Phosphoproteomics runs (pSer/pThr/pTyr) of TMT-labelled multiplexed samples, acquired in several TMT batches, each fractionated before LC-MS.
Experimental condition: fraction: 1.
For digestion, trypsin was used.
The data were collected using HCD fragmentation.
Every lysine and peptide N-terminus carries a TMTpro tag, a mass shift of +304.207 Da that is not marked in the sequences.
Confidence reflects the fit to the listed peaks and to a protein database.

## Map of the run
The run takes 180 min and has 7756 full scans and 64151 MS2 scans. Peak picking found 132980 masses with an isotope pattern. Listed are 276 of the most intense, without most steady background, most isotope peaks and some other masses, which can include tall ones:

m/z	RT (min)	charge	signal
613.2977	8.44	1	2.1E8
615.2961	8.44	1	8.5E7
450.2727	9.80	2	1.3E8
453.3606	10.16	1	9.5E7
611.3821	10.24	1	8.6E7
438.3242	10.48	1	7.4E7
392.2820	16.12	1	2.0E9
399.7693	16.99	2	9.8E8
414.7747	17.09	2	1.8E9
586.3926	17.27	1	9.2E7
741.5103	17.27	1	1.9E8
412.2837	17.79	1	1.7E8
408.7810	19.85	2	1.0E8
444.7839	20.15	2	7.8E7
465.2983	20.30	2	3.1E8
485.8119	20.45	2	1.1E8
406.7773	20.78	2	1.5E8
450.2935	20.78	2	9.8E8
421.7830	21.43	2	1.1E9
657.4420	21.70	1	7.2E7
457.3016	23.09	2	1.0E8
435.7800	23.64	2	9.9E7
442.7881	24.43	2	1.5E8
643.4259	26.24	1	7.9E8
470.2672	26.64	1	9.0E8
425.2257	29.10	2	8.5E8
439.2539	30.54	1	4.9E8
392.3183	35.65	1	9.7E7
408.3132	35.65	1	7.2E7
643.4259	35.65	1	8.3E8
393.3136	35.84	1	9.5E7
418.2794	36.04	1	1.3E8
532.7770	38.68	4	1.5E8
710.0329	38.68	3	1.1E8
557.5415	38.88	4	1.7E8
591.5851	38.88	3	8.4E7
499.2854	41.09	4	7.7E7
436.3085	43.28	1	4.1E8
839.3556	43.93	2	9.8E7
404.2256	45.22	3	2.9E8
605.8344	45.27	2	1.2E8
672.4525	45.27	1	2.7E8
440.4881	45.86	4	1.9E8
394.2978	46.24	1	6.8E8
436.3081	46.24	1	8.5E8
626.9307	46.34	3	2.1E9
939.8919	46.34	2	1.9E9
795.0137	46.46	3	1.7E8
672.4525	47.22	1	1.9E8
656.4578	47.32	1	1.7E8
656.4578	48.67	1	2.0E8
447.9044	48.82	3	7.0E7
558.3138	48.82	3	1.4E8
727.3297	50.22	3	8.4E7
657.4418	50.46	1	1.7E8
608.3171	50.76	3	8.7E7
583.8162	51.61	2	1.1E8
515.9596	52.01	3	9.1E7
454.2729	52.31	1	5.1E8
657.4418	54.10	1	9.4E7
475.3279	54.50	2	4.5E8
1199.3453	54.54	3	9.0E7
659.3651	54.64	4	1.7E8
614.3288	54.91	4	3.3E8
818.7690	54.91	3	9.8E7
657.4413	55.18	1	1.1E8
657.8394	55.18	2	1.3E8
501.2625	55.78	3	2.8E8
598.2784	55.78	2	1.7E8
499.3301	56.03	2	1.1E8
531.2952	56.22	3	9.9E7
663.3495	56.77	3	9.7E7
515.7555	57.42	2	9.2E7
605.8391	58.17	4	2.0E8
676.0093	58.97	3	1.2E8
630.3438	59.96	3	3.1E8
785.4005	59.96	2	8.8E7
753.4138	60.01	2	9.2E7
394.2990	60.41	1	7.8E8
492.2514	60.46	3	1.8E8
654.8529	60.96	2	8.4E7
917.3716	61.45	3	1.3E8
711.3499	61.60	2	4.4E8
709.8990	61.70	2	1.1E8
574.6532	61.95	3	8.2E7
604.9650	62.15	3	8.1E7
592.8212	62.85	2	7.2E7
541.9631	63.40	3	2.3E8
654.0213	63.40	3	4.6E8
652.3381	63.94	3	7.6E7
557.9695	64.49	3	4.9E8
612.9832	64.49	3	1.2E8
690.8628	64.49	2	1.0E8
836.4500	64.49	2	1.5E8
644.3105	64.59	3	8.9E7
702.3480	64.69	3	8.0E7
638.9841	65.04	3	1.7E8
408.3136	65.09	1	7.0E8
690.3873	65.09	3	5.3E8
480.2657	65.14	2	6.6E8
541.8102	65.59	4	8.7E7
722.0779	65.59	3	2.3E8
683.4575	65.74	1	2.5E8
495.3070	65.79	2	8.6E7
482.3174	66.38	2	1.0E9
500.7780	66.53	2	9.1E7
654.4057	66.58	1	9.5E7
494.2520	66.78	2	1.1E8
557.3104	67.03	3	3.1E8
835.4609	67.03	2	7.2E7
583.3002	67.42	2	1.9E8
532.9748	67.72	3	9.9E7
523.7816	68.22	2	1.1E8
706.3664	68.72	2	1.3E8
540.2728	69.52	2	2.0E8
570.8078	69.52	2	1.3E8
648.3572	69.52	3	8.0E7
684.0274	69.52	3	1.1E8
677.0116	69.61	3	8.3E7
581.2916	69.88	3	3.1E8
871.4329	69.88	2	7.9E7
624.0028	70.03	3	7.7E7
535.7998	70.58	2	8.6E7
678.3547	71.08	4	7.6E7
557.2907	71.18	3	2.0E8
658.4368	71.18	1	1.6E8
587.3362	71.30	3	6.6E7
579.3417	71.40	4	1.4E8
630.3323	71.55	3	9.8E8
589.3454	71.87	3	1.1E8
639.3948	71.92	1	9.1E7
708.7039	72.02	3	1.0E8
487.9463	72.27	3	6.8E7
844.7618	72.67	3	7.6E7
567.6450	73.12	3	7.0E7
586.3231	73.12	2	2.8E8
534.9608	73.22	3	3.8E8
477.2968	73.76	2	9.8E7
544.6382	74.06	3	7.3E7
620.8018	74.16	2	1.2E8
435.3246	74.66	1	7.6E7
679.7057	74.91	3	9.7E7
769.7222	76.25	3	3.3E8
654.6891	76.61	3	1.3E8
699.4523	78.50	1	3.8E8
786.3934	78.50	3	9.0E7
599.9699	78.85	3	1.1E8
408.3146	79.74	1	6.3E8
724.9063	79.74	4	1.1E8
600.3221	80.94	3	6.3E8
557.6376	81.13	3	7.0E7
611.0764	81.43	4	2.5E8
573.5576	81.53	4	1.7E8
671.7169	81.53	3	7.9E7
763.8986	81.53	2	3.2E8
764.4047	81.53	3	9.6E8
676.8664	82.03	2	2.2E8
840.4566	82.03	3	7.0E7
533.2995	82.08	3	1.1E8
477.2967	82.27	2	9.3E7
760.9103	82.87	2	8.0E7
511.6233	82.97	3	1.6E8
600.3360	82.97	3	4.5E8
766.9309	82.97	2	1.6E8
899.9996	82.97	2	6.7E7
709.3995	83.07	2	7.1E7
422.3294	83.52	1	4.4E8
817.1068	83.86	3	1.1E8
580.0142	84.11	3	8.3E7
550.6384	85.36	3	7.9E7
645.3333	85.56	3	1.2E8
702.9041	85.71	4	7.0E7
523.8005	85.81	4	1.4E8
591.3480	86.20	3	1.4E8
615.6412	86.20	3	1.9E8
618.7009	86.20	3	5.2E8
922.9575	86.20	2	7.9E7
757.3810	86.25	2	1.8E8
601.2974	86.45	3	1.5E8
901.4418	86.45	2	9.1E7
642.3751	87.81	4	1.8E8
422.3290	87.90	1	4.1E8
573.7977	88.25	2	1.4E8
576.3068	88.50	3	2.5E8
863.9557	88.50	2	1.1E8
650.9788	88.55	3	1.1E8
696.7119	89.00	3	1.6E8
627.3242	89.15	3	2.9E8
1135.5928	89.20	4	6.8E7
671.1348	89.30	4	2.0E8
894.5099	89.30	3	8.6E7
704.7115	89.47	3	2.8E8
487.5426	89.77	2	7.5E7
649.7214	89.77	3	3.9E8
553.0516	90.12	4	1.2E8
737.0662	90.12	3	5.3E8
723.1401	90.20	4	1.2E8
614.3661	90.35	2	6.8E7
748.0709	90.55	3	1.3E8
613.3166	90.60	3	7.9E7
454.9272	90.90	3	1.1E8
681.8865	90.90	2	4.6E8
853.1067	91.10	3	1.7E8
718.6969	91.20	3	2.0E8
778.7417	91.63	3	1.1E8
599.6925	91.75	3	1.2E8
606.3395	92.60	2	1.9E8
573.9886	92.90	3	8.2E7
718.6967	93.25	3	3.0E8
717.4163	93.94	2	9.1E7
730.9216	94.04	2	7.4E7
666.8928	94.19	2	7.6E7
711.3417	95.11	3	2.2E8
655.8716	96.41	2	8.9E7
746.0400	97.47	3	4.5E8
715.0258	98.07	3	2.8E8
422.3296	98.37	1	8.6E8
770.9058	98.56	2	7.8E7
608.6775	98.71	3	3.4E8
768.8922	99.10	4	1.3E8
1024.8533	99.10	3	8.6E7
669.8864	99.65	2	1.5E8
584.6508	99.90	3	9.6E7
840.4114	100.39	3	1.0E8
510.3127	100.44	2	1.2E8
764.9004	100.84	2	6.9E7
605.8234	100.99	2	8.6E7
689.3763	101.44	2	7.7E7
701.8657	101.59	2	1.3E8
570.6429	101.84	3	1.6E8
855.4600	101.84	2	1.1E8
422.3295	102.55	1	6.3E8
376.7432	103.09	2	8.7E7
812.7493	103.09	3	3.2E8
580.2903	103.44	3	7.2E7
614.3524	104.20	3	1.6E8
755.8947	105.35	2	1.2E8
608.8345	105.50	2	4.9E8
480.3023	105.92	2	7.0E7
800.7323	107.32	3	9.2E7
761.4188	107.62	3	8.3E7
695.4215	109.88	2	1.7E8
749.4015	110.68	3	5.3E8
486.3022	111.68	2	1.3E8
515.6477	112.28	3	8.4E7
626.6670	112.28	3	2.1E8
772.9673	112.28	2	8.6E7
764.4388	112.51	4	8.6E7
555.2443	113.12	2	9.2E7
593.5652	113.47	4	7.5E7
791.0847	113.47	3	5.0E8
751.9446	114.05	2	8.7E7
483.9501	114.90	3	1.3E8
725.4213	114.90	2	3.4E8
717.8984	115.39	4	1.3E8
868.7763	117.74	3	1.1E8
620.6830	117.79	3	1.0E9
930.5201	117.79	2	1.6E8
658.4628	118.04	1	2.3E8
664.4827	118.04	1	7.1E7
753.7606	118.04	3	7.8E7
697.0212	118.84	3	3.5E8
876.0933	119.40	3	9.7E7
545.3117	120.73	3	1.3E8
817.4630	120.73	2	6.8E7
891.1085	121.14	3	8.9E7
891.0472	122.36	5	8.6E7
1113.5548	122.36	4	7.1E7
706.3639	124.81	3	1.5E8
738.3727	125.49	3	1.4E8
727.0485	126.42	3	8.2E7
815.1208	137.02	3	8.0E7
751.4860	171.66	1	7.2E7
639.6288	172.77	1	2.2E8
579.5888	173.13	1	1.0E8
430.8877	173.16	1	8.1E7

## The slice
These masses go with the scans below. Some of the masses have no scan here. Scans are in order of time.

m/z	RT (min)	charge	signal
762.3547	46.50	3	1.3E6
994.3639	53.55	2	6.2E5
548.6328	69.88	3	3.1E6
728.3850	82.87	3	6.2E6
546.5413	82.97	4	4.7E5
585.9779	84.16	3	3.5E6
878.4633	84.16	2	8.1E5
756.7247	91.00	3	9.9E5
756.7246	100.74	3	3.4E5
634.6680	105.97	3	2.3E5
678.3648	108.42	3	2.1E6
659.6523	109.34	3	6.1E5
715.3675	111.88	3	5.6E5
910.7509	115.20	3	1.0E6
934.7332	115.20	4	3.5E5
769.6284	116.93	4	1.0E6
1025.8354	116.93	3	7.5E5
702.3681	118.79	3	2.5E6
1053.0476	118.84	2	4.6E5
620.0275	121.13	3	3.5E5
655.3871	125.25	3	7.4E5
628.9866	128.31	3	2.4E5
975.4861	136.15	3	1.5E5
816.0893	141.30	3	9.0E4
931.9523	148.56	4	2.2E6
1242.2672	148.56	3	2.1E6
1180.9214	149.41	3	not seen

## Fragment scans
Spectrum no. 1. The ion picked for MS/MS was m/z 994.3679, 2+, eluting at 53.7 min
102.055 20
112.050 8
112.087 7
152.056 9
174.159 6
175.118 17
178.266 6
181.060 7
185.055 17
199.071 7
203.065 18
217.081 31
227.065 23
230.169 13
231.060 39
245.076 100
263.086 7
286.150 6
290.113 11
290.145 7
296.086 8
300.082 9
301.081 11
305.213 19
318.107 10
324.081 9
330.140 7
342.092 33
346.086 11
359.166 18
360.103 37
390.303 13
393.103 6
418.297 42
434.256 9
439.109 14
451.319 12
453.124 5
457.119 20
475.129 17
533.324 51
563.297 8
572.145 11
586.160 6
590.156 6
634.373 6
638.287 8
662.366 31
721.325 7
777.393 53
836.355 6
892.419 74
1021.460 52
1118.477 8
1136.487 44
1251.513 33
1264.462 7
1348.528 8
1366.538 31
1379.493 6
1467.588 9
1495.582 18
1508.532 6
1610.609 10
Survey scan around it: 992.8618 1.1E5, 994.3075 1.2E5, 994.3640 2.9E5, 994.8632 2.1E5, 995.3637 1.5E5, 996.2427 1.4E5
Ion assignments:
263.086: y(2)+
418.297: b(1)+
533.324: b(2)+
662.366: b(3)+
777.393: b(4)+
892.419: b(5)+
1021.460: b(6)+
1136.487: b(7)+
1251.513: b(8)+
1366.538: b(9)+
1495.582: b(10)+
1610.609: b(11)+
245.076: y(2)-H2O+
360.103: y(3)-H2O+
475.129: y(4)-H2O+
1118.477: b(7)-H2O+
1348.528: b(9)-H2O+
390.303: a(1)+
634.373: a(3)+
1467.588: a(10)+
203.065: internal DD-CO
231.060: internal DD
346.086: internal DDD
102.055: immonium E
305.213: tag ion
Match: LDEDDEDDDEDDED, 99%

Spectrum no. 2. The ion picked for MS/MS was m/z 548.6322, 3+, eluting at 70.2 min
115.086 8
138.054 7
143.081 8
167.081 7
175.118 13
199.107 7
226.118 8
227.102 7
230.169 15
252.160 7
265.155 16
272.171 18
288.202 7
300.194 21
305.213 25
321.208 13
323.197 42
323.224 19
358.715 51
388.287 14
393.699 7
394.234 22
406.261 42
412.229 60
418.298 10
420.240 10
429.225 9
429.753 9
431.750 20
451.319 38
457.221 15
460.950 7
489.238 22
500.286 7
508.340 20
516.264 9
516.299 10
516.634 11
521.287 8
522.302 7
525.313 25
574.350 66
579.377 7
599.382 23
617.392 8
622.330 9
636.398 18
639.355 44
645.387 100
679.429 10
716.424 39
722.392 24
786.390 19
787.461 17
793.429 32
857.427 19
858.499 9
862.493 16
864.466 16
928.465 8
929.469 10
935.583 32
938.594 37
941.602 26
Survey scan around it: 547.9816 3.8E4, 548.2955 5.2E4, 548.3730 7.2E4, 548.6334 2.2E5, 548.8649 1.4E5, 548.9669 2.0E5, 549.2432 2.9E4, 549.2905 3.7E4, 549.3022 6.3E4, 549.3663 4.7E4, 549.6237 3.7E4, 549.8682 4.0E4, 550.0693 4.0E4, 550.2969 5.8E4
Ion assignments:
175.118: y(1)+
272.171: y(2)+
412.229: y(4)+
525.313: y(5)+
639.355: y(6)+
786.390: y(7)+
393.699: y(7)++
857.427: y(8)+
928.465: y(9)+
406.261: b(1)+
574.350: b(3)+
645.387: b(4)+
716.424: b(5)+
787.461: b(6)+
858.499: b(7)+
622.330: y(6)-NH3+
722.392: y(7)-CH4SO+
793.429: y(8)-CH4SO+
864.466: y(9)-CH4SO+
617.392: a(4)+
305.213: tag ion
Match: TPAAAAAM(+15.99)NLAS(-18.01)PR, 90%

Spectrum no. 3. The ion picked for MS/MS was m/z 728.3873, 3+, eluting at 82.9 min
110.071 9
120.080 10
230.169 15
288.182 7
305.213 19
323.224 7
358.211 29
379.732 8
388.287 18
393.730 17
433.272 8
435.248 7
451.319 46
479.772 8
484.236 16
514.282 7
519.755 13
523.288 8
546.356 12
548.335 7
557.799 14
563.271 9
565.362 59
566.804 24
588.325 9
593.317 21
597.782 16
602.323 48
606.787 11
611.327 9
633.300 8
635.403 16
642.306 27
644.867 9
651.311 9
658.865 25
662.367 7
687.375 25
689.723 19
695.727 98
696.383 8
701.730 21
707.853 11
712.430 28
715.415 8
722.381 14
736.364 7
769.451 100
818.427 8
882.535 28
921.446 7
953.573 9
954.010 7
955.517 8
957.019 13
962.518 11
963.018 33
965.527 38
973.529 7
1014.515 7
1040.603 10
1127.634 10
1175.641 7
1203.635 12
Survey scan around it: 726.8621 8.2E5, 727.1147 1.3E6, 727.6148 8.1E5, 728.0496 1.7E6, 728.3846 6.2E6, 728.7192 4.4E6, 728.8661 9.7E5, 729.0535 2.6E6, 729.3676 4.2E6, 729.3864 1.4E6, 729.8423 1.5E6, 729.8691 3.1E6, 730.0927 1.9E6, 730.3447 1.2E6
Ion assignments:
451.319: y(1)+
565.362: y(2)+
712.430: y(3)+
769.451: y(4)+
882.535: y(5)+
953.573: y(6)+
1040.603: y(7)+
1127.634: y(8)+
288.182: b(2)++
651.311: b(10)++
707.853: b(11)++
736.364: b(12)++
548.335: y(2)-NH3+
715.415: b(4)-H3PO4+
358.211: b(4)-H3PO4++
393.730: b(5)-H3PO4++
484.236: b(6)-H2O++
479.772: b(7)-H3PO4++
519.755: b(7)-H2O++
523.288: b(8)-H3PO4++
563.271: b(8)-H2O++
566.804: b(9)-H3PO4++
606.787: b(9)-H2O++
1203.635: b(10)-H3PO4+
602.323: b(10)-H3PO4++
642.306: b(10)-H2O++
658.865: b(11)-H3PO4++
687.375: b(12)-H3PO4++
695.727: p-H3PO4+++
722.381: p-H2O+++
120.080: immonium F
305.213: tag ion
Match: NRAS(+79.97)ATASSALGFNK, 98%

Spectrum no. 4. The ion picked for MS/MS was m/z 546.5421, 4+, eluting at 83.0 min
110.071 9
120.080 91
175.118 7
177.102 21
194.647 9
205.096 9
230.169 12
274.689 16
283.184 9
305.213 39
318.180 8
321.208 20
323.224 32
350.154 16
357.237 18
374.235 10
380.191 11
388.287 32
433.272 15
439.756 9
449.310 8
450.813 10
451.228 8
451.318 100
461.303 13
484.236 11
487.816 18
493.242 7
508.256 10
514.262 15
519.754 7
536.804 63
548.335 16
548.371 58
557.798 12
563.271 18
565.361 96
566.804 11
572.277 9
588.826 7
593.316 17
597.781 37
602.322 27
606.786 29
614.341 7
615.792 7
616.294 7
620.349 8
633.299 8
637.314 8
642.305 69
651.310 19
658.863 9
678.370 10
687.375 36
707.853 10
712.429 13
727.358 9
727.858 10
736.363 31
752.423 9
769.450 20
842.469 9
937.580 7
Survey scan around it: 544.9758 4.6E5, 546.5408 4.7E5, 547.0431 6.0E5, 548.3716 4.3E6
Ion assignments:
451.318: y(1)+
565.361: y(2)+
283.184: y(2)++
712.429: y(3)+
769.450: y(4)+
493.242: b(6)++
572.277: b(8)++
615.792: b(9)++
651.310: b(10)++
707.853: b(11)++
736.363: b(12)++
548.335: y(2)-NH3+
752.423: y(4)-NH3+
484.236: b(6)-H2O++
519.754: b(7)-H2O++
563.271: b(8)-H2O++
566.804: b(9)-H3PO4++
606.786: b(9)-H2O++
602.322: b(10)-H3PO4++
642.305: b(10)-H2O++
658.863: b(11)-H3PO4++
687.375: b(12)-H3PO4++
727.358: b(12)-H2O++
177.102: internal GF-CO
205.096: internal GF
318.180: internal LGF
120.080: immonium F
305.213: tag ion
616.294: b(9)++ 13C
727.858: b(12)-H2O++ 13C
Match: NRAS(+79.97)ATASSALGFNK, 45% or NRASAT(+79.97)ASSALGFNK, 35% or NRASATAS(+79.97)SALGFNK, 5%
The doubt is over which residue is modified.

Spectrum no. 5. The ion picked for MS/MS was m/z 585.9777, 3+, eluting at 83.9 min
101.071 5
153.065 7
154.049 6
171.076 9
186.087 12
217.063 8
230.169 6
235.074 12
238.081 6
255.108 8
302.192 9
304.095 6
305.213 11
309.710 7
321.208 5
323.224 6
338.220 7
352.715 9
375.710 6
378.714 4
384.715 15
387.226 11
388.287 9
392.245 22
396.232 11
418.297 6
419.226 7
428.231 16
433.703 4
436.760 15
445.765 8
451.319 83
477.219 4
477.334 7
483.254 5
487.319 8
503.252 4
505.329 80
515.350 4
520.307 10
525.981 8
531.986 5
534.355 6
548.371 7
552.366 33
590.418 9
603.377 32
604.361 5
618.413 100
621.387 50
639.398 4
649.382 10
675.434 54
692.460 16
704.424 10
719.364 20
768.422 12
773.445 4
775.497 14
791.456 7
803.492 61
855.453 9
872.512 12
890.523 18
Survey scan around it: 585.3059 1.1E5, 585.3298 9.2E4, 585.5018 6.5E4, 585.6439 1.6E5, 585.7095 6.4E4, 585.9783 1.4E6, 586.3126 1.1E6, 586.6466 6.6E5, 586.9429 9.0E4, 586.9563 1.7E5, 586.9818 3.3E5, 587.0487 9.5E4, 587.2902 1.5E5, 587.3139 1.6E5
Ion assignments:
451.319: y(1)+
552.366: y(2)+
719.364: y(3)+
433.703: y(4)++
477.219: y(5)++
392.245: b(1)+
505.329: b(2)+
618.413: b(3)+
675.434: b(4)+
803.492: b(5)+
890.523: b(6)+
534.355: y(2)-H2O+
621.387: y(3)-H3PO4+
768.422: y(4)-H3PO4+
384.715: y(4)-H3PO4++
855.453: y(5)-H3PO4+
428.231: y(5)-H3PO4++
487.319: b(2)-H2O+
872.512: b(6)-H2O+
477.334: a(2)+
590.418: a(3)+
775.497: a(5)+
186.087: internal GQ
217.063: internal SM(+15.99)-H2O
235.074: internal SM(+15.99)
101.071: immonium Q
305.213: tag ion
Match: SLLGQSM(+15.99)S(+79.97)TK, 95%

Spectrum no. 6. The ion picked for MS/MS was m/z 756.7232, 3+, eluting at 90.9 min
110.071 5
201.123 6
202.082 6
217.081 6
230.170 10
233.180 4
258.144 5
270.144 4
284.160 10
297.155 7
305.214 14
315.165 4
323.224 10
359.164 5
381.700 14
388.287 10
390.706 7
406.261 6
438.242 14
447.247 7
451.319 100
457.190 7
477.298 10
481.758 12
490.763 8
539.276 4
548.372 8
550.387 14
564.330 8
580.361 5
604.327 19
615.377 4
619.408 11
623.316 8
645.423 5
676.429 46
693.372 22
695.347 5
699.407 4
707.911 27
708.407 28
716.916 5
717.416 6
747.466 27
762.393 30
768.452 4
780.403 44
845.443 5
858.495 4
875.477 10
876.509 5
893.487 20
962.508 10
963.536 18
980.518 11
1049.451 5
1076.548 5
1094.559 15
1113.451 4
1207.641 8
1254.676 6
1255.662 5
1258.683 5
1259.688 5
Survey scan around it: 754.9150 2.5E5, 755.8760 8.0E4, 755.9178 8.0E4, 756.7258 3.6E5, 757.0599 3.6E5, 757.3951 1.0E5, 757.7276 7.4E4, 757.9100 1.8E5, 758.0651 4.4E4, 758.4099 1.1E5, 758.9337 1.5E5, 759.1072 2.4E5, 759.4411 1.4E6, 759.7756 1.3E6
Ion assignments:
451.319: y(1)+
550.387: y(2)+
845.443: y(5)+
406.261: b(1)+
477.298: b(2)+
564.330: b(3)+
693.372: b(4)+
780.403: b(5)+
893.487: b(6)+
980.518: b(7)+
1094.559: b(8)+
1207.641: b(9)+
619.408: y(3)-H3PO4+
676.429: y(4)-H3PO4+
747.466: y(5)-H3PO4+
876.509: y(6)-H3PO4+
963.536: y(7)-H3PO4+
762.393: b(5)-H2O+
875.477: b(6)-H2O+
962.508: b(7)-H2O+
1076.548: b(8)-H2O+
201.123: internal SI
202.082: internal SN
217.081: internal SE
297.155: internal ISN-H2O
315.165: internal ISN
305.214: tag ion
Match: TASESISNLSEAGS(+79.97)VK, 99%

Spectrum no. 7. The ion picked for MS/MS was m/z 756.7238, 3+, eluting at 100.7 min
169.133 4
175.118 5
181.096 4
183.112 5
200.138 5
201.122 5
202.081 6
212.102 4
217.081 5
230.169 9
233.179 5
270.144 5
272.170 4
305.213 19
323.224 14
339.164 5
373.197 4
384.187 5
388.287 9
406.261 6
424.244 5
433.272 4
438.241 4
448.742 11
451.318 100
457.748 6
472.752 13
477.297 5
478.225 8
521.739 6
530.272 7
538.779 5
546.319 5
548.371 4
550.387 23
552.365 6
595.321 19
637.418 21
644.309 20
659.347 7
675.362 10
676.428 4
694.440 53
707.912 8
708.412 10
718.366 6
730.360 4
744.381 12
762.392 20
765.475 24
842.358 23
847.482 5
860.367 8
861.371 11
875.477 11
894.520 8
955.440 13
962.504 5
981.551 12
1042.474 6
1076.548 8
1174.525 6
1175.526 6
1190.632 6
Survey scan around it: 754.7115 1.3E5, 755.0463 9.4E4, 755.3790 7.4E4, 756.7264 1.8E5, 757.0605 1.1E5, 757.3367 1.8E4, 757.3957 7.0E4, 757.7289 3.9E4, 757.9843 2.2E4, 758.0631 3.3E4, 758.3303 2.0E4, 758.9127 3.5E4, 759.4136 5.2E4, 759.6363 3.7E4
The same precursor as scan 6, but 10 min later. A modification may sit on another residue here, which would move the fragments between the two sites. Recurring here: scan 6's b(1)+, b(2)+, y(1)+ and y(2)+.
Ion assignments:
451.318: y(1)+
550.387: y(2)+
637.418: y(3)+
694.440: y(4)+
765.475: y(5)+
894.520: y(6)+
981.551: y(7)+
406.261: b(1)+
477.297: b(2)+
860.367: b(5)+
1174.525: b(8)+
676.428: y(4)-H2O+
546.319: b(3)-H3PO4+
675.362: b(4)-H3PO4+
762.392: b(5)-H3PO4+
842.358: b(5)-H2O+
875.477: b(6)-H3PO4+
955.440: b(6)-H2O+
962.504: b(7)-H3PO4+
1042.474: b(7)-H2O+
1076.548: b(8)-H3PO4+
183.112: internal SI-H2O
201.122: internal SI
202.081: internal SN
217.081: internal ES
305.213: tag ion
1175.526: b(8)+ 13C
Match: TAS(+79.97)ESISNLSEAGSVK, 98%

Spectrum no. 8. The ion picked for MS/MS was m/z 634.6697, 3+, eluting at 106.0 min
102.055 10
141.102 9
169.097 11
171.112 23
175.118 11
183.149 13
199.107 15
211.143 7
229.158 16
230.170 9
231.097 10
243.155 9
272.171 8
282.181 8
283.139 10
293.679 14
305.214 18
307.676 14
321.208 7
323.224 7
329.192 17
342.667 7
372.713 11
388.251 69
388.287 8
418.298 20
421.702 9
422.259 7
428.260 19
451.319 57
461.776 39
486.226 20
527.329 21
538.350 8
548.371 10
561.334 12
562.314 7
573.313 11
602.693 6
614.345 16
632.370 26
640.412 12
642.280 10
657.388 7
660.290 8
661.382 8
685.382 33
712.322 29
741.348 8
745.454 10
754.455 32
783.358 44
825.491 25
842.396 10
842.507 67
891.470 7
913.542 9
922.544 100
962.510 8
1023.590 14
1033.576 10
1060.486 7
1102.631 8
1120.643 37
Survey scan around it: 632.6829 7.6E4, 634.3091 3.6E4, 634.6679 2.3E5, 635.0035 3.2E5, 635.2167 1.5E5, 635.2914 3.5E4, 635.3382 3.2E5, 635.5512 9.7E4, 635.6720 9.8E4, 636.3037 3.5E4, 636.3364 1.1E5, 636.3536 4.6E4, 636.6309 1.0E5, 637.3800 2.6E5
Ion assignments:
175.118: y(1)+
272.171: y(2)+
329.192: y(3)+
428.260: y(4)+
527.329: y(5)+
640.412: y(6)+
754.455: y(7)+
825.491: y(8)+
922.544: y(9)+
461.776: y(9)++
1023.590: y(10)+
1120.643: y(11)+
486.226: b(1)+
1102.631: y(11)-H2O+
283.139: internal PAN
305.214: tag ion
Match: T(+79.97)PQAPTPANLVVGPR, 90%

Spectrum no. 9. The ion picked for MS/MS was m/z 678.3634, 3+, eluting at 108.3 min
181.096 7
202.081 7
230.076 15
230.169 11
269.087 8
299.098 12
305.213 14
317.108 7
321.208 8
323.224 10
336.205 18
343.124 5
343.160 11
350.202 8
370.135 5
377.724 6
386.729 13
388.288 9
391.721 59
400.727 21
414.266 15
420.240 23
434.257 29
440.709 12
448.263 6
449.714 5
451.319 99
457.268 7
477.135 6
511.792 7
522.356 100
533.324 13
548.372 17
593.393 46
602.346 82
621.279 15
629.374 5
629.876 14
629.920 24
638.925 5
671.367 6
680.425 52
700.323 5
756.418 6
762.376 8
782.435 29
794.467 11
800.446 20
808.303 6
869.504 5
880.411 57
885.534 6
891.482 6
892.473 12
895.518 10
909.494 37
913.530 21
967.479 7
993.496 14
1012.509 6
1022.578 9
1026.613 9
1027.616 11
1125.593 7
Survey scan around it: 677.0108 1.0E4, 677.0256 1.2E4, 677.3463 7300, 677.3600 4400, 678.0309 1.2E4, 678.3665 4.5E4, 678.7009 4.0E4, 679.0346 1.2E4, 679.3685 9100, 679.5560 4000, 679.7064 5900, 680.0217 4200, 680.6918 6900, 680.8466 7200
Ion assignments:
451.319: y(1)+
522.356: y(2)+
593.393: y(3)+
680.425: y(4)+
794.467: y(5)+
909.494: y(6)+
1022.578: y(7)+
511.792: y(7)++
420.240: b(1)+
533.324: b(2)+
700.323: b(3)+
891.482: y(6)-H2O+
892.473: y(6)-NH3+
602.346: b(3)-H3PO4+
800.446: b(5)-H3PO4+
880.411: b(5)-H2O+
913.530: b(6)-H3PO4+
993.496: b(6)-H2O+
1026.613: b(7)-H3PO4+
202.081: internal NS
230.076: internal DN
299.098: internal DNS-H2O
317.108: internal DNS
343.160: internal LDN
305.213: tag ion
1027.616: b(7)-H3PO4+ 13C
Match: DLS(+79.97)PTLLDNSAAK, 50% or DLS(+79.97)PTLIDNSAAK, 50%
I/L variants: identical fragment masses.

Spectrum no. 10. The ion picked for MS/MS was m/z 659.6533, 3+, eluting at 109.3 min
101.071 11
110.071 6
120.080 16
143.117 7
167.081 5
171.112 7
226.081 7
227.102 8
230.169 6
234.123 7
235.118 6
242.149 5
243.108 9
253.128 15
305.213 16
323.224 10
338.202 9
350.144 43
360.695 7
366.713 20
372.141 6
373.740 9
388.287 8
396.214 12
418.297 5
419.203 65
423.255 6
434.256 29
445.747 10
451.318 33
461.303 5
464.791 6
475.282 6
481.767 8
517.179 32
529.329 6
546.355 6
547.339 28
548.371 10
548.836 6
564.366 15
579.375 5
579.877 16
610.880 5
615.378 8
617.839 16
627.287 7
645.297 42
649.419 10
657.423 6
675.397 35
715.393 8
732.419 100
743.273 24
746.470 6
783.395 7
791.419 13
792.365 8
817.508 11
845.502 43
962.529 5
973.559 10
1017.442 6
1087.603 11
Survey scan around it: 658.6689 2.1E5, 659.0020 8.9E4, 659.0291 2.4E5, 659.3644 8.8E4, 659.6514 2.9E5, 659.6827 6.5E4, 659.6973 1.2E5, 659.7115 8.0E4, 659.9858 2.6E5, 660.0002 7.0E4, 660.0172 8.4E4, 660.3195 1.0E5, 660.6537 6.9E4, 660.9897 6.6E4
Ion assignments:
253.128: y(2)+
517.179: y(4)+
743.273: y(6)+
372.141: y(6)++
434.256: b(1)+
547.339: b(2)+
675.397: b(3)+
732.419: b(4)+
845.502: b(5)+
973.559: b(6)+
1087.603: b(7)+
235.118: y(2)-H2O+
419.203: y(4)-H3PO4+
645.297: y(6)-H3PO4+
792.365: y(7)-H3PO4+
529.329: b(2)-H2O+
715.393: b(4)-NH3+
817.508: a(5)+
143.117: internal GL-CO
171.112: internal GL
227.102: internal PE
242.149: internal LQ
243.108: internal QN
101.071: immonium Q
110.071: immonium H
120.080: immonium F
305.213: tag ion
Match: ELQGLQNFPEPS(+79.97)PH, 98%

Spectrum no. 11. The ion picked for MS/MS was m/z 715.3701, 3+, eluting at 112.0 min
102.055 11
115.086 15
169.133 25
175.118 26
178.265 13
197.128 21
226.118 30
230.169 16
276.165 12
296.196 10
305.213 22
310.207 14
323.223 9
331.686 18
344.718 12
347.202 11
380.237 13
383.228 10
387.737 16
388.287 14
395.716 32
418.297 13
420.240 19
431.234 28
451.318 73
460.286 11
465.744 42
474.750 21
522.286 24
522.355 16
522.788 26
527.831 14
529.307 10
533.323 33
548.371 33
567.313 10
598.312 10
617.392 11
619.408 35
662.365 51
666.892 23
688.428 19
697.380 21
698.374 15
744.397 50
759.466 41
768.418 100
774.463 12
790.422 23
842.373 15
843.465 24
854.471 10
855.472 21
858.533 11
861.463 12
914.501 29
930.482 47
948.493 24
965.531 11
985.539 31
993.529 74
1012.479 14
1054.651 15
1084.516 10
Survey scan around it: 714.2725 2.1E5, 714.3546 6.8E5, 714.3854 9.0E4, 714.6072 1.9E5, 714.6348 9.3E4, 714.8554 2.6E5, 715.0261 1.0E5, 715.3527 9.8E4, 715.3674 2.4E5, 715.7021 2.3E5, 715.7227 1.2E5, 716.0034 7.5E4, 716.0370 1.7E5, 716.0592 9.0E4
Ion assignments:
175.118: y(1)+
276.165: y(2)+
347.202: y(3)+
460.286: y(4)+
842.373: y(7)+
1012.479: y(9)+
420.240: b(1)+
533.323: b(2)+
662.365: b(3)+
790.422: b(4)+
861.463: b(5)+
948.493: b(6)+
529.307: y(5)-H3PO4+
744.397: y(7)-H3PO4+
914.501: y(9)-H3PO4+
985.539: y(10)-H3PO4+
930.482: b(6)-H2O+
102.055: immonium E
305.213: tag ion
Match: DIEQASLAAVSQS(+79.97)LATR, 95%

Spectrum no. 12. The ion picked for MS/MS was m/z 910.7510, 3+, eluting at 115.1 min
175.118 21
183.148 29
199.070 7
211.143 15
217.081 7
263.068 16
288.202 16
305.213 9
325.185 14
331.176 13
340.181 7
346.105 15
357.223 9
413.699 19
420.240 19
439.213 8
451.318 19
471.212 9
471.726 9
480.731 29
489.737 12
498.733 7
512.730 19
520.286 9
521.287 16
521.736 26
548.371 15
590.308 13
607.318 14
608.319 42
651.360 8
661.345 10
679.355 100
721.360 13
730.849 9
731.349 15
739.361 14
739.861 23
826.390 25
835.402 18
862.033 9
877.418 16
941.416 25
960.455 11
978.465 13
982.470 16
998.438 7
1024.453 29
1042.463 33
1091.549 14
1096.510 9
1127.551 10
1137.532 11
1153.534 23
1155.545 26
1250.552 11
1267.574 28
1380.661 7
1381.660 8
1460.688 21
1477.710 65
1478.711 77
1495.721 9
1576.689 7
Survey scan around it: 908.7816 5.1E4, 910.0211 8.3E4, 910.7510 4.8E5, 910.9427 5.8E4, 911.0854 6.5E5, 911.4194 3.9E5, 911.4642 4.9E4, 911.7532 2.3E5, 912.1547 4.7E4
Ion assignments:
175.118: y(1)+
288.202: y(2)+
420.240: b(1)+
521.287: b(2)+
608.319: b(3)+
679.355: b(4)+
826.390: b(5)+
941.416: b(6)+
1042.463: b(7)+
1155.545: b(8)+
357.223: y(3)-H3PO4+
520.286: y(4)-H3PO4+
607.318: y(5)-H3PO4+
721.360: y(6)-H3PO4+
835.402: y(7)-H3PO4+
982.470: y(8)-H3PO4+
1096.510: y(9)-H3PO4+
1153.534: y(10)-H3PO4+
1267.574: y(11)-H3PO4+
1380.661: y(12)-H3PO4+
1477.710: y(13)-H3PO4+
739.361: y(13)-H3PO4++
590.308: b(3)-H2O+
661.345: b(4)-H2O+
877.418: b(6)-CH4SO+
978.465: b(7)-CH4SO+
1024.453: b(7)-H2O+
1091.549: b(8)-CH4SO+
1137.532: b(8)-H2O+
651.360: a(4)+
1127.551: a(8)+
183.148: internal LP-CO
199.070: internal DT-H2O
211.143: internal LP
217.081: internal DT
263.068: internal M(+15.99)D
325.185: internal PLN
305.213: tag ion
739.861: y(13)-H3PO4++ 13C
1381.660: y(12)-H3PO4+ 13C
1478.711: y(13)-H3PO4+ 13C
Match: DTSAM(+15.99)DTLPLNGNFNNSYS(+79.97)LR, 98%

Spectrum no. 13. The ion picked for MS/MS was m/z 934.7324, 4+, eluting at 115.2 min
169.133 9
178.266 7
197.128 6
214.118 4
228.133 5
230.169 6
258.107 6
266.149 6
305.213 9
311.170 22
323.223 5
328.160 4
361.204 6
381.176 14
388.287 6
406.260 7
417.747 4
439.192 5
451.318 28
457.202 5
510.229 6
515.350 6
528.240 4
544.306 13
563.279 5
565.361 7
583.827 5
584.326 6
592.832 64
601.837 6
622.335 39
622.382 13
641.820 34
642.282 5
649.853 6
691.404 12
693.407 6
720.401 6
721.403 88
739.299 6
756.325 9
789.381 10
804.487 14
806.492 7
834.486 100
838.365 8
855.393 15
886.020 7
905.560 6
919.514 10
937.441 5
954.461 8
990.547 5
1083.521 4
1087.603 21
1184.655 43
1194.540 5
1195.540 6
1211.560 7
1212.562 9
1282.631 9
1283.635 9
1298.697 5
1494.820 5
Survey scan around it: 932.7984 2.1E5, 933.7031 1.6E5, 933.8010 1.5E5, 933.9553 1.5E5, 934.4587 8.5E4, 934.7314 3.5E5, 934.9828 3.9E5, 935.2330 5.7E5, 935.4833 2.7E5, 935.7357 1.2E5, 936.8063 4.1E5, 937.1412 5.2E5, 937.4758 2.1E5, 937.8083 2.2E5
Ion assignments:
451.318: y(1)+
565.361: y(2)+
622.382: y(3)+
789.381: y(4)+
1282.631: y(9)+
641.820: y(9)++
406.260: b(1)+
622.335: b(3)+
721.403: b(4)+
834.486: b(5)+
691.404: y(4)-H3PO4+
804.487: y(5)-H3PO4+
919.514: y(6)-H3PO4+
990.547: y(7)-H3PO4+
1087.603: y(8)-H3PO4+
544.306: y(8)-H3PO4++
1184.655: y(9)-H3PO4+
592.832: y(9)-H3PO4++
1298.697: y(10)-H3PO4+
649.853: y(10)-H3PO4++
1494.820: y(12)-H3PO4+
693.407: a(4)+
806.492: a(5)+
169.133: internal VP-CO
197.128: internal VP
214.118: internal NV
228.133: internal VQ
258.107: internal QE
266.149: internal PPA
311.170: internal PVN
328.160: internal NNV
381.176: internal PPAD
457.202: internal PSNGT
528.240: internal PSNGTA
305.213: tag ion
1283.635: y(9)+ 13C
Match: TSEVLVPSNGTANNVVQEPVNPPADIS(+79.97)GNK, 99%

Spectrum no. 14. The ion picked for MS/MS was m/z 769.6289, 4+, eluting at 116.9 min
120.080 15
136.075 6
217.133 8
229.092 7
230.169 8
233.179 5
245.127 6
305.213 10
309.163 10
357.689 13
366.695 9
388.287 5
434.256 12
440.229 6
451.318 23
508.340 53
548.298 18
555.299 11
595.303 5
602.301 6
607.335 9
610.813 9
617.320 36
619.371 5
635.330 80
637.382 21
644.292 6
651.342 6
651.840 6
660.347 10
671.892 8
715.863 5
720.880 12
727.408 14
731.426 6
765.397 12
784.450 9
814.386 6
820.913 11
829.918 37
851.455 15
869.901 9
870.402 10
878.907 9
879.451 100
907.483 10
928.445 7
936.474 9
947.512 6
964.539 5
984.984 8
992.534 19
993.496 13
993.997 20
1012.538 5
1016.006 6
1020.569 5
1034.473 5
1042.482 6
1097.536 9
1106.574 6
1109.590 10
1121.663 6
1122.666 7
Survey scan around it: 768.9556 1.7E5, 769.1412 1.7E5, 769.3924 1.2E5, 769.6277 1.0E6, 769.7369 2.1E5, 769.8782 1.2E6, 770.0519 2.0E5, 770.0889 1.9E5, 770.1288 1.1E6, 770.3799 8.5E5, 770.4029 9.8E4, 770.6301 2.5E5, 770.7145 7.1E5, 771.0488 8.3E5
Ion assignments:
451.318: y(1)+
508.340: y(2)+
637.382: y(3)+
784.450: y(4)+
947.512: y(5)+
814.386: y(10)++
878.907: y(11)++
928.445: y(12)++
1042.482: y(14)++
434.256: b(1)+
548.298: b(2)+
635.330: b(3)+
879.451: b(5)+
992.534: b(6)+
1106.574: b(7)+
619.371: y(3)-H2O+
651.342: y(8)-H3PO4++
715.863: y(9)-H3PO4++
765.397: y(10)-H3PO4++
829.918: y(11)-H3PO4++
869.901: y(11)-H2O++
936.474: y(13)-H3PO4++
993.496: y(14)-H3PO4++
617.320: b(3)-H2O+
1016.006: b(15)-H3PO4++
1097.536: b(16)-H3PO4++
607.335: a(3)+
851.455: a(5)+
964.539: a(6)+
217.133: internal PF-CO
229.092: internal NN
245.127: internal PF
120.080: immonium F
136.075: immonium Y
305.213: tag ion
651.840: y(8)-H3PO4++ 13C
870.402: y(11)-H2O++ 13C
993.997: y(14)-H3PO4++ 13C
Match: ENSPFINNVEVERES(+79.97)YFEGK, 95%

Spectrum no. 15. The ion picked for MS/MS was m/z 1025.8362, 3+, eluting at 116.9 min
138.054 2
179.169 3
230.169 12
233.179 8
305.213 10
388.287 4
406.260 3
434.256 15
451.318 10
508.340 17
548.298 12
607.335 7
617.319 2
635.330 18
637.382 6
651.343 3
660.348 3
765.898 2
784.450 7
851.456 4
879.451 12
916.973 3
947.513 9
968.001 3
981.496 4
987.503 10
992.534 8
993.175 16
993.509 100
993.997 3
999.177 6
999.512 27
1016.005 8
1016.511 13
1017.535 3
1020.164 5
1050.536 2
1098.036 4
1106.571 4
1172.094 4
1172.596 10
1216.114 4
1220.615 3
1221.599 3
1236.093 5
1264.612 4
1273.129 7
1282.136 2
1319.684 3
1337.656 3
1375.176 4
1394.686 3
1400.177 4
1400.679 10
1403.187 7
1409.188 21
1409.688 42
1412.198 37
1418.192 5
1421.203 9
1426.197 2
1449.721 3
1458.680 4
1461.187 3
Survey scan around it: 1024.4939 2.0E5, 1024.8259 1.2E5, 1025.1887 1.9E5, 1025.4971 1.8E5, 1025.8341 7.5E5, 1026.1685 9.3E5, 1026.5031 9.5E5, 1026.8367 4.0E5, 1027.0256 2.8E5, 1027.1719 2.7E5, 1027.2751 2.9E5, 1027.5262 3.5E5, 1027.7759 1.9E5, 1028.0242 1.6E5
The same neutral mass as scan 14, at another charge and at about the same time. The peaks in common include that scan's b(5)+, b(6)+, b(7)+, y(1)+, y(2)+, y(3)+, y(4)+ and y(5)+.
Ion assignments:
451.318: y(1)+
508.340: y(2)+
637.382: y(3)+
784.450: y(4)+
947.513: y(5)+
1264.612: y(18)++
434.256: b(1)+
548.298: b(2)+
635.330: b(3)+
879.451: b(5)+
992.534: b(6)+
1106.571: b(7)+
1220.615: b(8)+
1319.684: b(9)+
916.973: b(13)++
981.496: b(14)++
651.343: y(8)-H3PO4++
1172.094: y(17)-H3PO4++
617.319: b(3)-H2O+
1016.005: b(15)-H3PO4++
406.260: a(1)+
607.335: a(3)+
851.456: a(5)+
993.175: p-H3PO4+++
1020.164: p-NH3+++
305.213: tag ion
1016.511: b(15)-H3PO4++ 13C
1172.596: y(17)-H3PO4++ 13C
Match: ENSPFINNVEVERES(+79.97)YFEGK, 98%

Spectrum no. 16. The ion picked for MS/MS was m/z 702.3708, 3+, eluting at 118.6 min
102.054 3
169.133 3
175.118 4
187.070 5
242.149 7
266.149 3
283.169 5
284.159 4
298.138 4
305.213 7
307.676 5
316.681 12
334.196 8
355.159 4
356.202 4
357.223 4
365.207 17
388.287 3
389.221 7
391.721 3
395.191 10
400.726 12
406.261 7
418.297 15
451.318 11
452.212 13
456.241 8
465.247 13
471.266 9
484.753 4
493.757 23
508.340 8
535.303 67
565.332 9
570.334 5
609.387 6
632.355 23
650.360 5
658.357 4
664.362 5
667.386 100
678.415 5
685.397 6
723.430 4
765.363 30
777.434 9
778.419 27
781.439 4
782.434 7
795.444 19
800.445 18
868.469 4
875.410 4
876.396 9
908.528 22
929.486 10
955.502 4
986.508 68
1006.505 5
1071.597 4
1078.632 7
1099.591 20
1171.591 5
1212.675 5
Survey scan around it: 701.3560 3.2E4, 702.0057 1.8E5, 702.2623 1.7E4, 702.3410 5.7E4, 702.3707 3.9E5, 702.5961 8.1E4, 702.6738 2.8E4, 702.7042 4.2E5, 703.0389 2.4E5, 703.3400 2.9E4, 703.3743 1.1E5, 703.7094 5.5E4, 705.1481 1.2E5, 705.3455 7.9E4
Ion assignments:
175.118: y(1)+
765.363: y(6)+
1006.505: y(8)+
406.261: b(1)+
535.303: b(2)+
632.355: b(3)+
800.445: b(5)+
929.486: b(6)+
986.508: b(7)+
1099.591: b(8)+
1212.675: b(9)+
357.223: y(3)-H3PO4+
471.266: y(4)-H3PO4+
570.334: y(5)-H3PO4+
667.386: y(6)-H3PO4+
334.196: y(6)-H3PO4++
795.444: y(7)-H3PO4+
875.410: y(7)-H2O+
876.396: y(7)-NH3+
908.528: y(8)-H3PO4+
1078.632: y(10)-H3PO4+
782.434: b(5)-H2O+
1071.597: a(8)+
187.070: internal EG
242.149: internal LQ
266.149: internal PPA
298.138: internal PAE
355.159: internal PAEG
395.191: internal EPPA
452.212: internal PPAEG
102.054: immonium E
305.213: tag ion
Match: TEPPAEGLLQPVNLS(+79.97)R, 95%

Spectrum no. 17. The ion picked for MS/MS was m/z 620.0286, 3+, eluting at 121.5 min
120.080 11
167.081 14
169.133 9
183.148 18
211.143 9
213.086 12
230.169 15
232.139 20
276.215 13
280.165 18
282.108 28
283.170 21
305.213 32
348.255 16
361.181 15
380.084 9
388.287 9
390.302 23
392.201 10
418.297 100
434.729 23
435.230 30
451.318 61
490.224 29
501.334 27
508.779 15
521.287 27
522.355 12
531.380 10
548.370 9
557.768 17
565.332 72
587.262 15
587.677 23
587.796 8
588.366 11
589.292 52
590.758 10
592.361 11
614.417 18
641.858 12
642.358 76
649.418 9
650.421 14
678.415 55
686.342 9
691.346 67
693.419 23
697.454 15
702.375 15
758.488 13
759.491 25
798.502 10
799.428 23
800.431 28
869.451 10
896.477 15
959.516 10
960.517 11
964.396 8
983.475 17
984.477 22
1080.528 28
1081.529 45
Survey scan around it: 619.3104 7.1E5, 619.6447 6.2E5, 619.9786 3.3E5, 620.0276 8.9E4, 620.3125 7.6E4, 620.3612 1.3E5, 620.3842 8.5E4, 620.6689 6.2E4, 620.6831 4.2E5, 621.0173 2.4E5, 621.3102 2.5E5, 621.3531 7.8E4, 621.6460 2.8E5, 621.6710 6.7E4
Ion assignments:
451.318: y(1)+
522.355: y(2)+
693.419: y(4)+
418.297: b(1)+
686.342: b(3)+
896.477: b(5)+
588.366: b(3)-H3PO4+
798.502: b(5)-H3PO4+
390.302: a(1)+
305.213: tag ion
Match: LST(+79.97)PLVAVGNAK, 75% or LS(+79.97)TPLVAVGNAK, 20%
The doubt is over which residue is modified.

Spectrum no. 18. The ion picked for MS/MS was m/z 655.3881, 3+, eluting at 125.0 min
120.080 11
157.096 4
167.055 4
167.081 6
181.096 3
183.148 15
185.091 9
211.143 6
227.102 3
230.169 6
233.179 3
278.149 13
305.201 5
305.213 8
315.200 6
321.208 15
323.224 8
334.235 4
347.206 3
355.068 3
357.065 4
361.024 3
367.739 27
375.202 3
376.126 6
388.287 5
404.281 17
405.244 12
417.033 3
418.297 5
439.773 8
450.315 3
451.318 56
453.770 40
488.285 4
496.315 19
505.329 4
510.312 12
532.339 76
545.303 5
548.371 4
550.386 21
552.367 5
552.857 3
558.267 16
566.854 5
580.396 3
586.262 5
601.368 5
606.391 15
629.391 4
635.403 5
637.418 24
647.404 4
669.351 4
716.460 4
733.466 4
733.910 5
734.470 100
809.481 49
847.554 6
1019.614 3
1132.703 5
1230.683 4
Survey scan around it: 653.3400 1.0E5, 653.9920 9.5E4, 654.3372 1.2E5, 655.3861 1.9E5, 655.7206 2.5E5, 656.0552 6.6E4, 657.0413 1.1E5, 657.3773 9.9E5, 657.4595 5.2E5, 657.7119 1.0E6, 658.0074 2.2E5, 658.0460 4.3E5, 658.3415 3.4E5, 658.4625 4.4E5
Ion assignments:
451.318: y(1)+
550.386: y(2)+
637.418: y(3)+
734.470: y(4)+
367.739: y(4)++
847.554: y(5)+
404.281: b(1)+
532.339: b(2)+
629.391: b(3)+
1230.683: b(8)+
716.460: y(4)-H2O+
809.481: b(5)-H3PO4+
1019.614: b(7)-H3PO4+
1132.703: b(8)-H3PO4+
157.096: internal PS-CO
167.081: internal PS-H2O
183.148: internal PL-CO
185.091: internal PS
211.143: internal PL
376.126: internal PPT(+79.97)
586.262: internal PPT(+79.97)PL
305.213: tag ion
Match: VQPPT(+79.97)PLLPSVK, 98%

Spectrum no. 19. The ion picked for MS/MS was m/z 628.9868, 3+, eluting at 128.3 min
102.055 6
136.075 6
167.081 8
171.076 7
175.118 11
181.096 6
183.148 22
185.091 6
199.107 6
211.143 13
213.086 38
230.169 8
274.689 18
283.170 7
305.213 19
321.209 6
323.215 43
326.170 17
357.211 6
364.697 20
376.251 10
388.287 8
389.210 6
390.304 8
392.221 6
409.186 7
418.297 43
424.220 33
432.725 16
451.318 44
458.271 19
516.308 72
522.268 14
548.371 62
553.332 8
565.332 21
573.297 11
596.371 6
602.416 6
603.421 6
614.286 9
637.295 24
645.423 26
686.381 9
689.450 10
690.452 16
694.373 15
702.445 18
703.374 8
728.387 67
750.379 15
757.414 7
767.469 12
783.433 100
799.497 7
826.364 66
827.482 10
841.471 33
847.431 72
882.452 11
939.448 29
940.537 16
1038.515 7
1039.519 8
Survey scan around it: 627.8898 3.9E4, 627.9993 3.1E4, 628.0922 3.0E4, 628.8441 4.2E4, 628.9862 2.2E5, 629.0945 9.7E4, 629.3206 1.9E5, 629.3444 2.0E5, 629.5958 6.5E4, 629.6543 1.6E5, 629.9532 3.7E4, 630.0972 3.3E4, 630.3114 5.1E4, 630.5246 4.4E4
Ion assignments:
175.118: y(1)+
409.186: y(3)+
522.268: y(4)+
637.295: y(5)+
750.379: y(6)+
847.431: y(7)+
424.220: y(7)++
376.251: b(1)+
614.286: b(3)+
826.364: b(5)+
939.448: b(6)+
1038.515: b(7)+
458.271: y(4)-CH4SO+
573.297: y(5)-CH4SO+
686.381: y(6)-CH4SO+
783.433: y(7)-CH4SO+
392.221: y(7)-CH4SO++
516.308: b(3)-H3PO4+
728.387: b(5)-H3PO4+
841.471: b(6)-H3PO4+
940.537: b(7)-H3PO4+
326.170: internal PDL
305.213: tag ion
1039.519: b(7)+ 13C
Match: AS(+79.97)APDLVPLDLSM(+15.99)R, 98%

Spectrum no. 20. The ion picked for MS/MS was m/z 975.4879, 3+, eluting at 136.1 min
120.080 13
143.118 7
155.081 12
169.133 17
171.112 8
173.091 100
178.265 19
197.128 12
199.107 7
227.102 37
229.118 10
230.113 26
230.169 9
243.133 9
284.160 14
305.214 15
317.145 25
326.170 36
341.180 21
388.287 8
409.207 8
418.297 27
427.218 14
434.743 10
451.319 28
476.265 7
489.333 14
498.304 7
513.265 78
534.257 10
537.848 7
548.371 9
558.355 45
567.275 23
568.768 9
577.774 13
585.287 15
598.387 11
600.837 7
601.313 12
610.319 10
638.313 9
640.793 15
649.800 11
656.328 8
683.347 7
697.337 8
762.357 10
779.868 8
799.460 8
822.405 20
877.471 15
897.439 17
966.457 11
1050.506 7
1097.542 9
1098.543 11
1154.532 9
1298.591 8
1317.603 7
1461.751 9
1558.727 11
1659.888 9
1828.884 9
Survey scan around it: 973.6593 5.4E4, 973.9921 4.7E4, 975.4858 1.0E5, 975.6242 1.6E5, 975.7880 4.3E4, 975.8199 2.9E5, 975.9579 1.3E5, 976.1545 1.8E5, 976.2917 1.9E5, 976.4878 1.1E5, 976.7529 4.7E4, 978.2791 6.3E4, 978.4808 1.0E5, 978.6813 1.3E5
Ion assignments:
173.091: y(2)+
230.113: y(3)+
317.145: y(4)+
513.265: y(6)+
1097.542: y(12)+
418.297: b(1)+
489.333: b(2)+
656.328: b(3)+
897.439: b(6)+
1558.727: b(13)+
155.081: y(2)-H2O+
558.355: b(3)-H3PO4+
822.405: b(5)-H2O+
799.460: b(6)-H3PO4+
966.457: b(7)-H2O+
1154.532: b(9)-H2O+
1298.591: b(11)-H2O+
143.118: internal GL-CO
169.133: internal PV-CO
171.112: internal GL
197.128: internal PV
199.107: internal PE-CO
227.102: internal PE
229.118: internal EV
243.133: internal LE
284.160: internal PVS
326.170: internal PEV
341.180: internal PVSG
427.218: internal PEVT
585.287: internal PEVTSA
305.214: tag ion
1098.543: y(12)+ 13C
Match: LAS(+79.97)PSGSTSSGLEVVAPEVTSAPVSGPG, 90%

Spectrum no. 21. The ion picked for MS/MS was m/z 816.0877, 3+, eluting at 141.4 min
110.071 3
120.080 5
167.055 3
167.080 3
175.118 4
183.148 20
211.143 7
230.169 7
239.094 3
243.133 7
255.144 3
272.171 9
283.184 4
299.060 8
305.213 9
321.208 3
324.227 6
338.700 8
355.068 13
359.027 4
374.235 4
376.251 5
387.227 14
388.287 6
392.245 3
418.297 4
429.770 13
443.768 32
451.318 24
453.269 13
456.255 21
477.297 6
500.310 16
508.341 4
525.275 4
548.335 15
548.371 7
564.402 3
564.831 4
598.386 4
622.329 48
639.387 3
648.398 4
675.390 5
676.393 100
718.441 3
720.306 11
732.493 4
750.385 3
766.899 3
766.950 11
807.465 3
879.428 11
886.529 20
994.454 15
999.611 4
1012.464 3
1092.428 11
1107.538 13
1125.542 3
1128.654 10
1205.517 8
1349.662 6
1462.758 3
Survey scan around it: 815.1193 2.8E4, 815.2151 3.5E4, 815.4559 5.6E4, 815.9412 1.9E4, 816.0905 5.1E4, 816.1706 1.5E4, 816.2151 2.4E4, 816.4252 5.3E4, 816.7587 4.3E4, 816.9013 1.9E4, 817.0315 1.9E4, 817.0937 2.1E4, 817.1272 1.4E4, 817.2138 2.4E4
Ion assignments:
175.118: y(1)+
272.171: y(2)+
456.255: y(4)+
720.306: y(6)+
1092.428: y(9)+
1205.517: y(10)+
376.251: b(1)+
477.297: b(2)+
548.335: b(3)+
676.393: b(4)+
886.529: b(6)+
999.611: b(7)+
1128.654: b(8)+
255.144: y(2)-NH3+
525.275: y(5)-H3PO4+
622.329: y(6)-H3PO4+
750.385: y(7)-H3PO4+
879.428: y(8)-H3PO4+
994.454: y(9)-H3PO4+
1107.538: y(10)-H3PO4+
1349.662: y(12)-H3PO4+
1462.758: y(13)-H3PO4+
648.398: a(4)+
183.148: internal PI-CO
211.143: internal PI
243.133: internal IE
324.227: internal PII
453.269: internal PIIE
305.213: tag ion
Match: ATAQPIIEILDEQPS(+79.97)PSPR, 98%

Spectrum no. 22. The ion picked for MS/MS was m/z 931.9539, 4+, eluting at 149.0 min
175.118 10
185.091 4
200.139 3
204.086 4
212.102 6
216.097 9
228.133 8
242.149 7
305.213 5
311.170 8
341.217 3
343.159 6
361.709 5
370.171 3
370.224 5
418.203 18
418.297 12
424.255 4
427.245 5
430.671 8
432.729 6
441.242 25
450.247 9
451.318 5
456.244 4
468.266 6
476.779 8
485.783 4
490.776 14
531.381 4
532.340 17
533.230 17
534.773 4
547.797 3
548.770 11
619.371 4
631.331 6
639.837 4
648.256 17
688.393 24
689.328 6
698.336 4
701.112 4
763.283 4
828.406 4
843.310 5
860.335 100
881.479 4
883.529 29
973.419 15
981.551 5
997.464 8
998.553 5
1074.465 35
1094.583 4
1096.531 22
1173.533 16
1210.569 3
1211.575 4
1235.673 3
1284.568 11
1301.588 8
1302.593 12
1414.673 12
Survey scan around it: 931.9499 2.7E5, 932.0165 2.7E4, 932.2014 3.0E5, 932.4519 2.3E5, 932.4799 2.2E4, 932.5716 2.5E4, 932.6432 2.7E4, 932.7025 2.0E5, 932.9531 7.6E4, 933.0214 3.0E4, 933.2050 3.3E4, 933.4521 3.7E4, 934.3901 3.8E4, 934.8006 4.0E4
Ion assignments:
175.118: y(1)+
418.203: y(3)+
533.230: y(4)+
648.256: y(5)+
763.283: y(6)+
860.335: y(7)+
430.671: y(7)++
973.419: y(8)+
1074.465: y(9)+
1173.533: y(10)+
1301.588: y(11)+
1414.673: y(12)+
418.297: b(1)+
532.340: b(2)+
619.371: b(3)+
997.464: b(6)+
1096.531: b(7)+
1210.569: b(8)+
843.310: y(7)-NH3+
1284.568: y(11)-NH3+
688.393: b(4)-H3PO4+
998.553: b(7)-H3PO4+
200.139: internal LN-CO
212.102: internal PN
216.097: internal NT
228.133: internal LN
242.149: internal IQ
311.170: internal PNV
341.217: internal LNI
343.159: internal DLN
456.244: internal DLNI
305.213: tag ion
1211.575: b(8)+ 13C
1302.593: y(11)+ 13C
Match: INSS(+79.97)PNVNTTASGVEDLNIIQVTIPDDDNER, 98%

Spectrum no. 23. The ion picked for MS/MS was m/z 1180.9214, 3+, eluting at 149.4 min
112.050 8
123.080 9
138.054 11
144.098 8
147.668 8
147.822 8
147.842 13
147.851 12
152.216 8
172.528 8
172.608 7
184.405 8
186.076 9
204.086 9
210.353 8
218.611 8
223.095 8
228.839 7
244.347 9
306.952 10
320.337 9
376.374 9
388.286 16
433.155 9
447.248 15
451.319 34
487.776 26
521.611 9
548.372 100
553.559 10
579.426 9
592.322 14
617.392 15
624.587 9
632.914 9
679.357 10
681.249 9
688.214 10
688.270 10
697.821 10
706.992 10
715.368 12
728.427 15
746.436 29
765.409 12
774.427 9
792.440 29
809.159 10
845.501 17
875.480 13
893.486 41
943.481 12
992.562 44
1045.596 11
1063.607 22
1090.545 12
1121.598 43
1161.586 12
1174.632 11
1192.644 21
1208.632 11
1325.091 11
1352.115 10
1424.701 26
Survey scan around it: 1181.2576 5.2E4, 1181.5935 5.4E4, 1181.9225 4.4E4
Ion assignments:
451.319: y(1)+
548.372: y(2)+
715.368: y(3)+
943.481: y(5)+
1090.545: y(6)+
1161.586: y(7)+
592.322: b(3)+
679.357: b(4)+
792.440: b(5)+
893.486: b(6)+
992.562: b(7)+
1121.598: b(8)+
1208.632: b(9)+
1424.701: b(11)+
617.392: y(3)-H3PO4+
746.436: y(4)-H3PO4+
845.501: y(5)-H3PO4+
1063.607: y(7)-H3PO4+
1192.644: y(8)-H3PO4+
774.427: b(5)-H2O+
875.480: b(6)-H2O+
433.155: internal ESTD
Match: TGESLTVESTDLNDSAVNIEAFVES(+79.97)PK, 99%

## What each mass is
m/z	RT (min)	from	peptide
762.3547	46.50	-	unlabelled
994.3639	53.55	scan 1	LDEDDEDDDEDDED
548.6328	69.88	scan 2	TPAAAAAM(+15.99)NLAS(-18.01)PR
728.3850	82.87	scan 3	NRAS(+79.97)ATASSALGFNK
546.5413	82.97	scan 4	NRAS(+79.97)ATASSALGFNK (site uncertain)
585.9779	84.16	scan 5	SLLGQSM(+15.99)S(+79.97)TK
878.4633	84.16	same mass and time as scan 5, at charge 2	SLLGQSM(+15.99)S(+79.97)TK
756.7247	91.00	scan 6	TASESISNLSEAGS(+79.97)VK
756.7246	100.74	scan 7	TAS(+79.97)ESISNLSEAGSVK
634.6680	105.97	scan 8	T(+79.97)PQAPTPANLVVGPR
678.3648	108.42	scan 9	DLS(+79.97)PTLLDNSAAK (I or L uncertain)
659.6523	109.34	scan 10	ELQGLQNFPEPS(+79.97)PH
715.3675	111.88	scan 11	DIEQASLAAVSQS(+79.97)LATR
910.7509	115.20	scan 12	DTSAM(+15.99)DTLPLNGNFNNSYS(+79.97)LR
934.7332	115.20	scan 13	TSEVLVPSNGTANNVVQEPVNPPADIS(+79.97)GNK
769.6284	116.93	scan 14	ENSPFINNVEVERES(+79.97)YFEGK
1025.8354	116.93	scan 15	ENSPFINNVEVERES(+79.97)YFEGK
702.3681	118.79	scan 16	TEPPAEGLLQPVNLS(+79.97)R
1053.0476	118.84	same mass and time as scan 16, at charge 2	TEPPAEGLLQPVNLS(+79.97)R
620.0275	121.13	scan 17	LST(+79.97)PLVAVGNAK (site uncertain)
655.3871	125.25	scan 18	VQPPT(+79.97)PLLPSVK
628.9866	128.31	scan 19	AS(+79.97)APDLVPLDLSM(+15.99)R
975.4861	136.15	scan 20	LAS(+79.97)PSGSTSSGLEVVAPEVTSAPVSGPG
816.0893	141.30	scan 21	ATAQPIIEILDEQPS(+79.97)PSPR
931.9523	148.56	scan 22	INSS(+79.97)PNVNTTASGVEDLNIIQVTIPDDDNER
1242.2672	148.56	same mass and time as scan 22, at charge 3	INSS(+79.97)PNVNTTASGVEDLNIIQVTIPDDDNER
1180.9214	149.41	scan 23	TGESLTVESTDLNDSAVNIEAFVES(+79.97)PK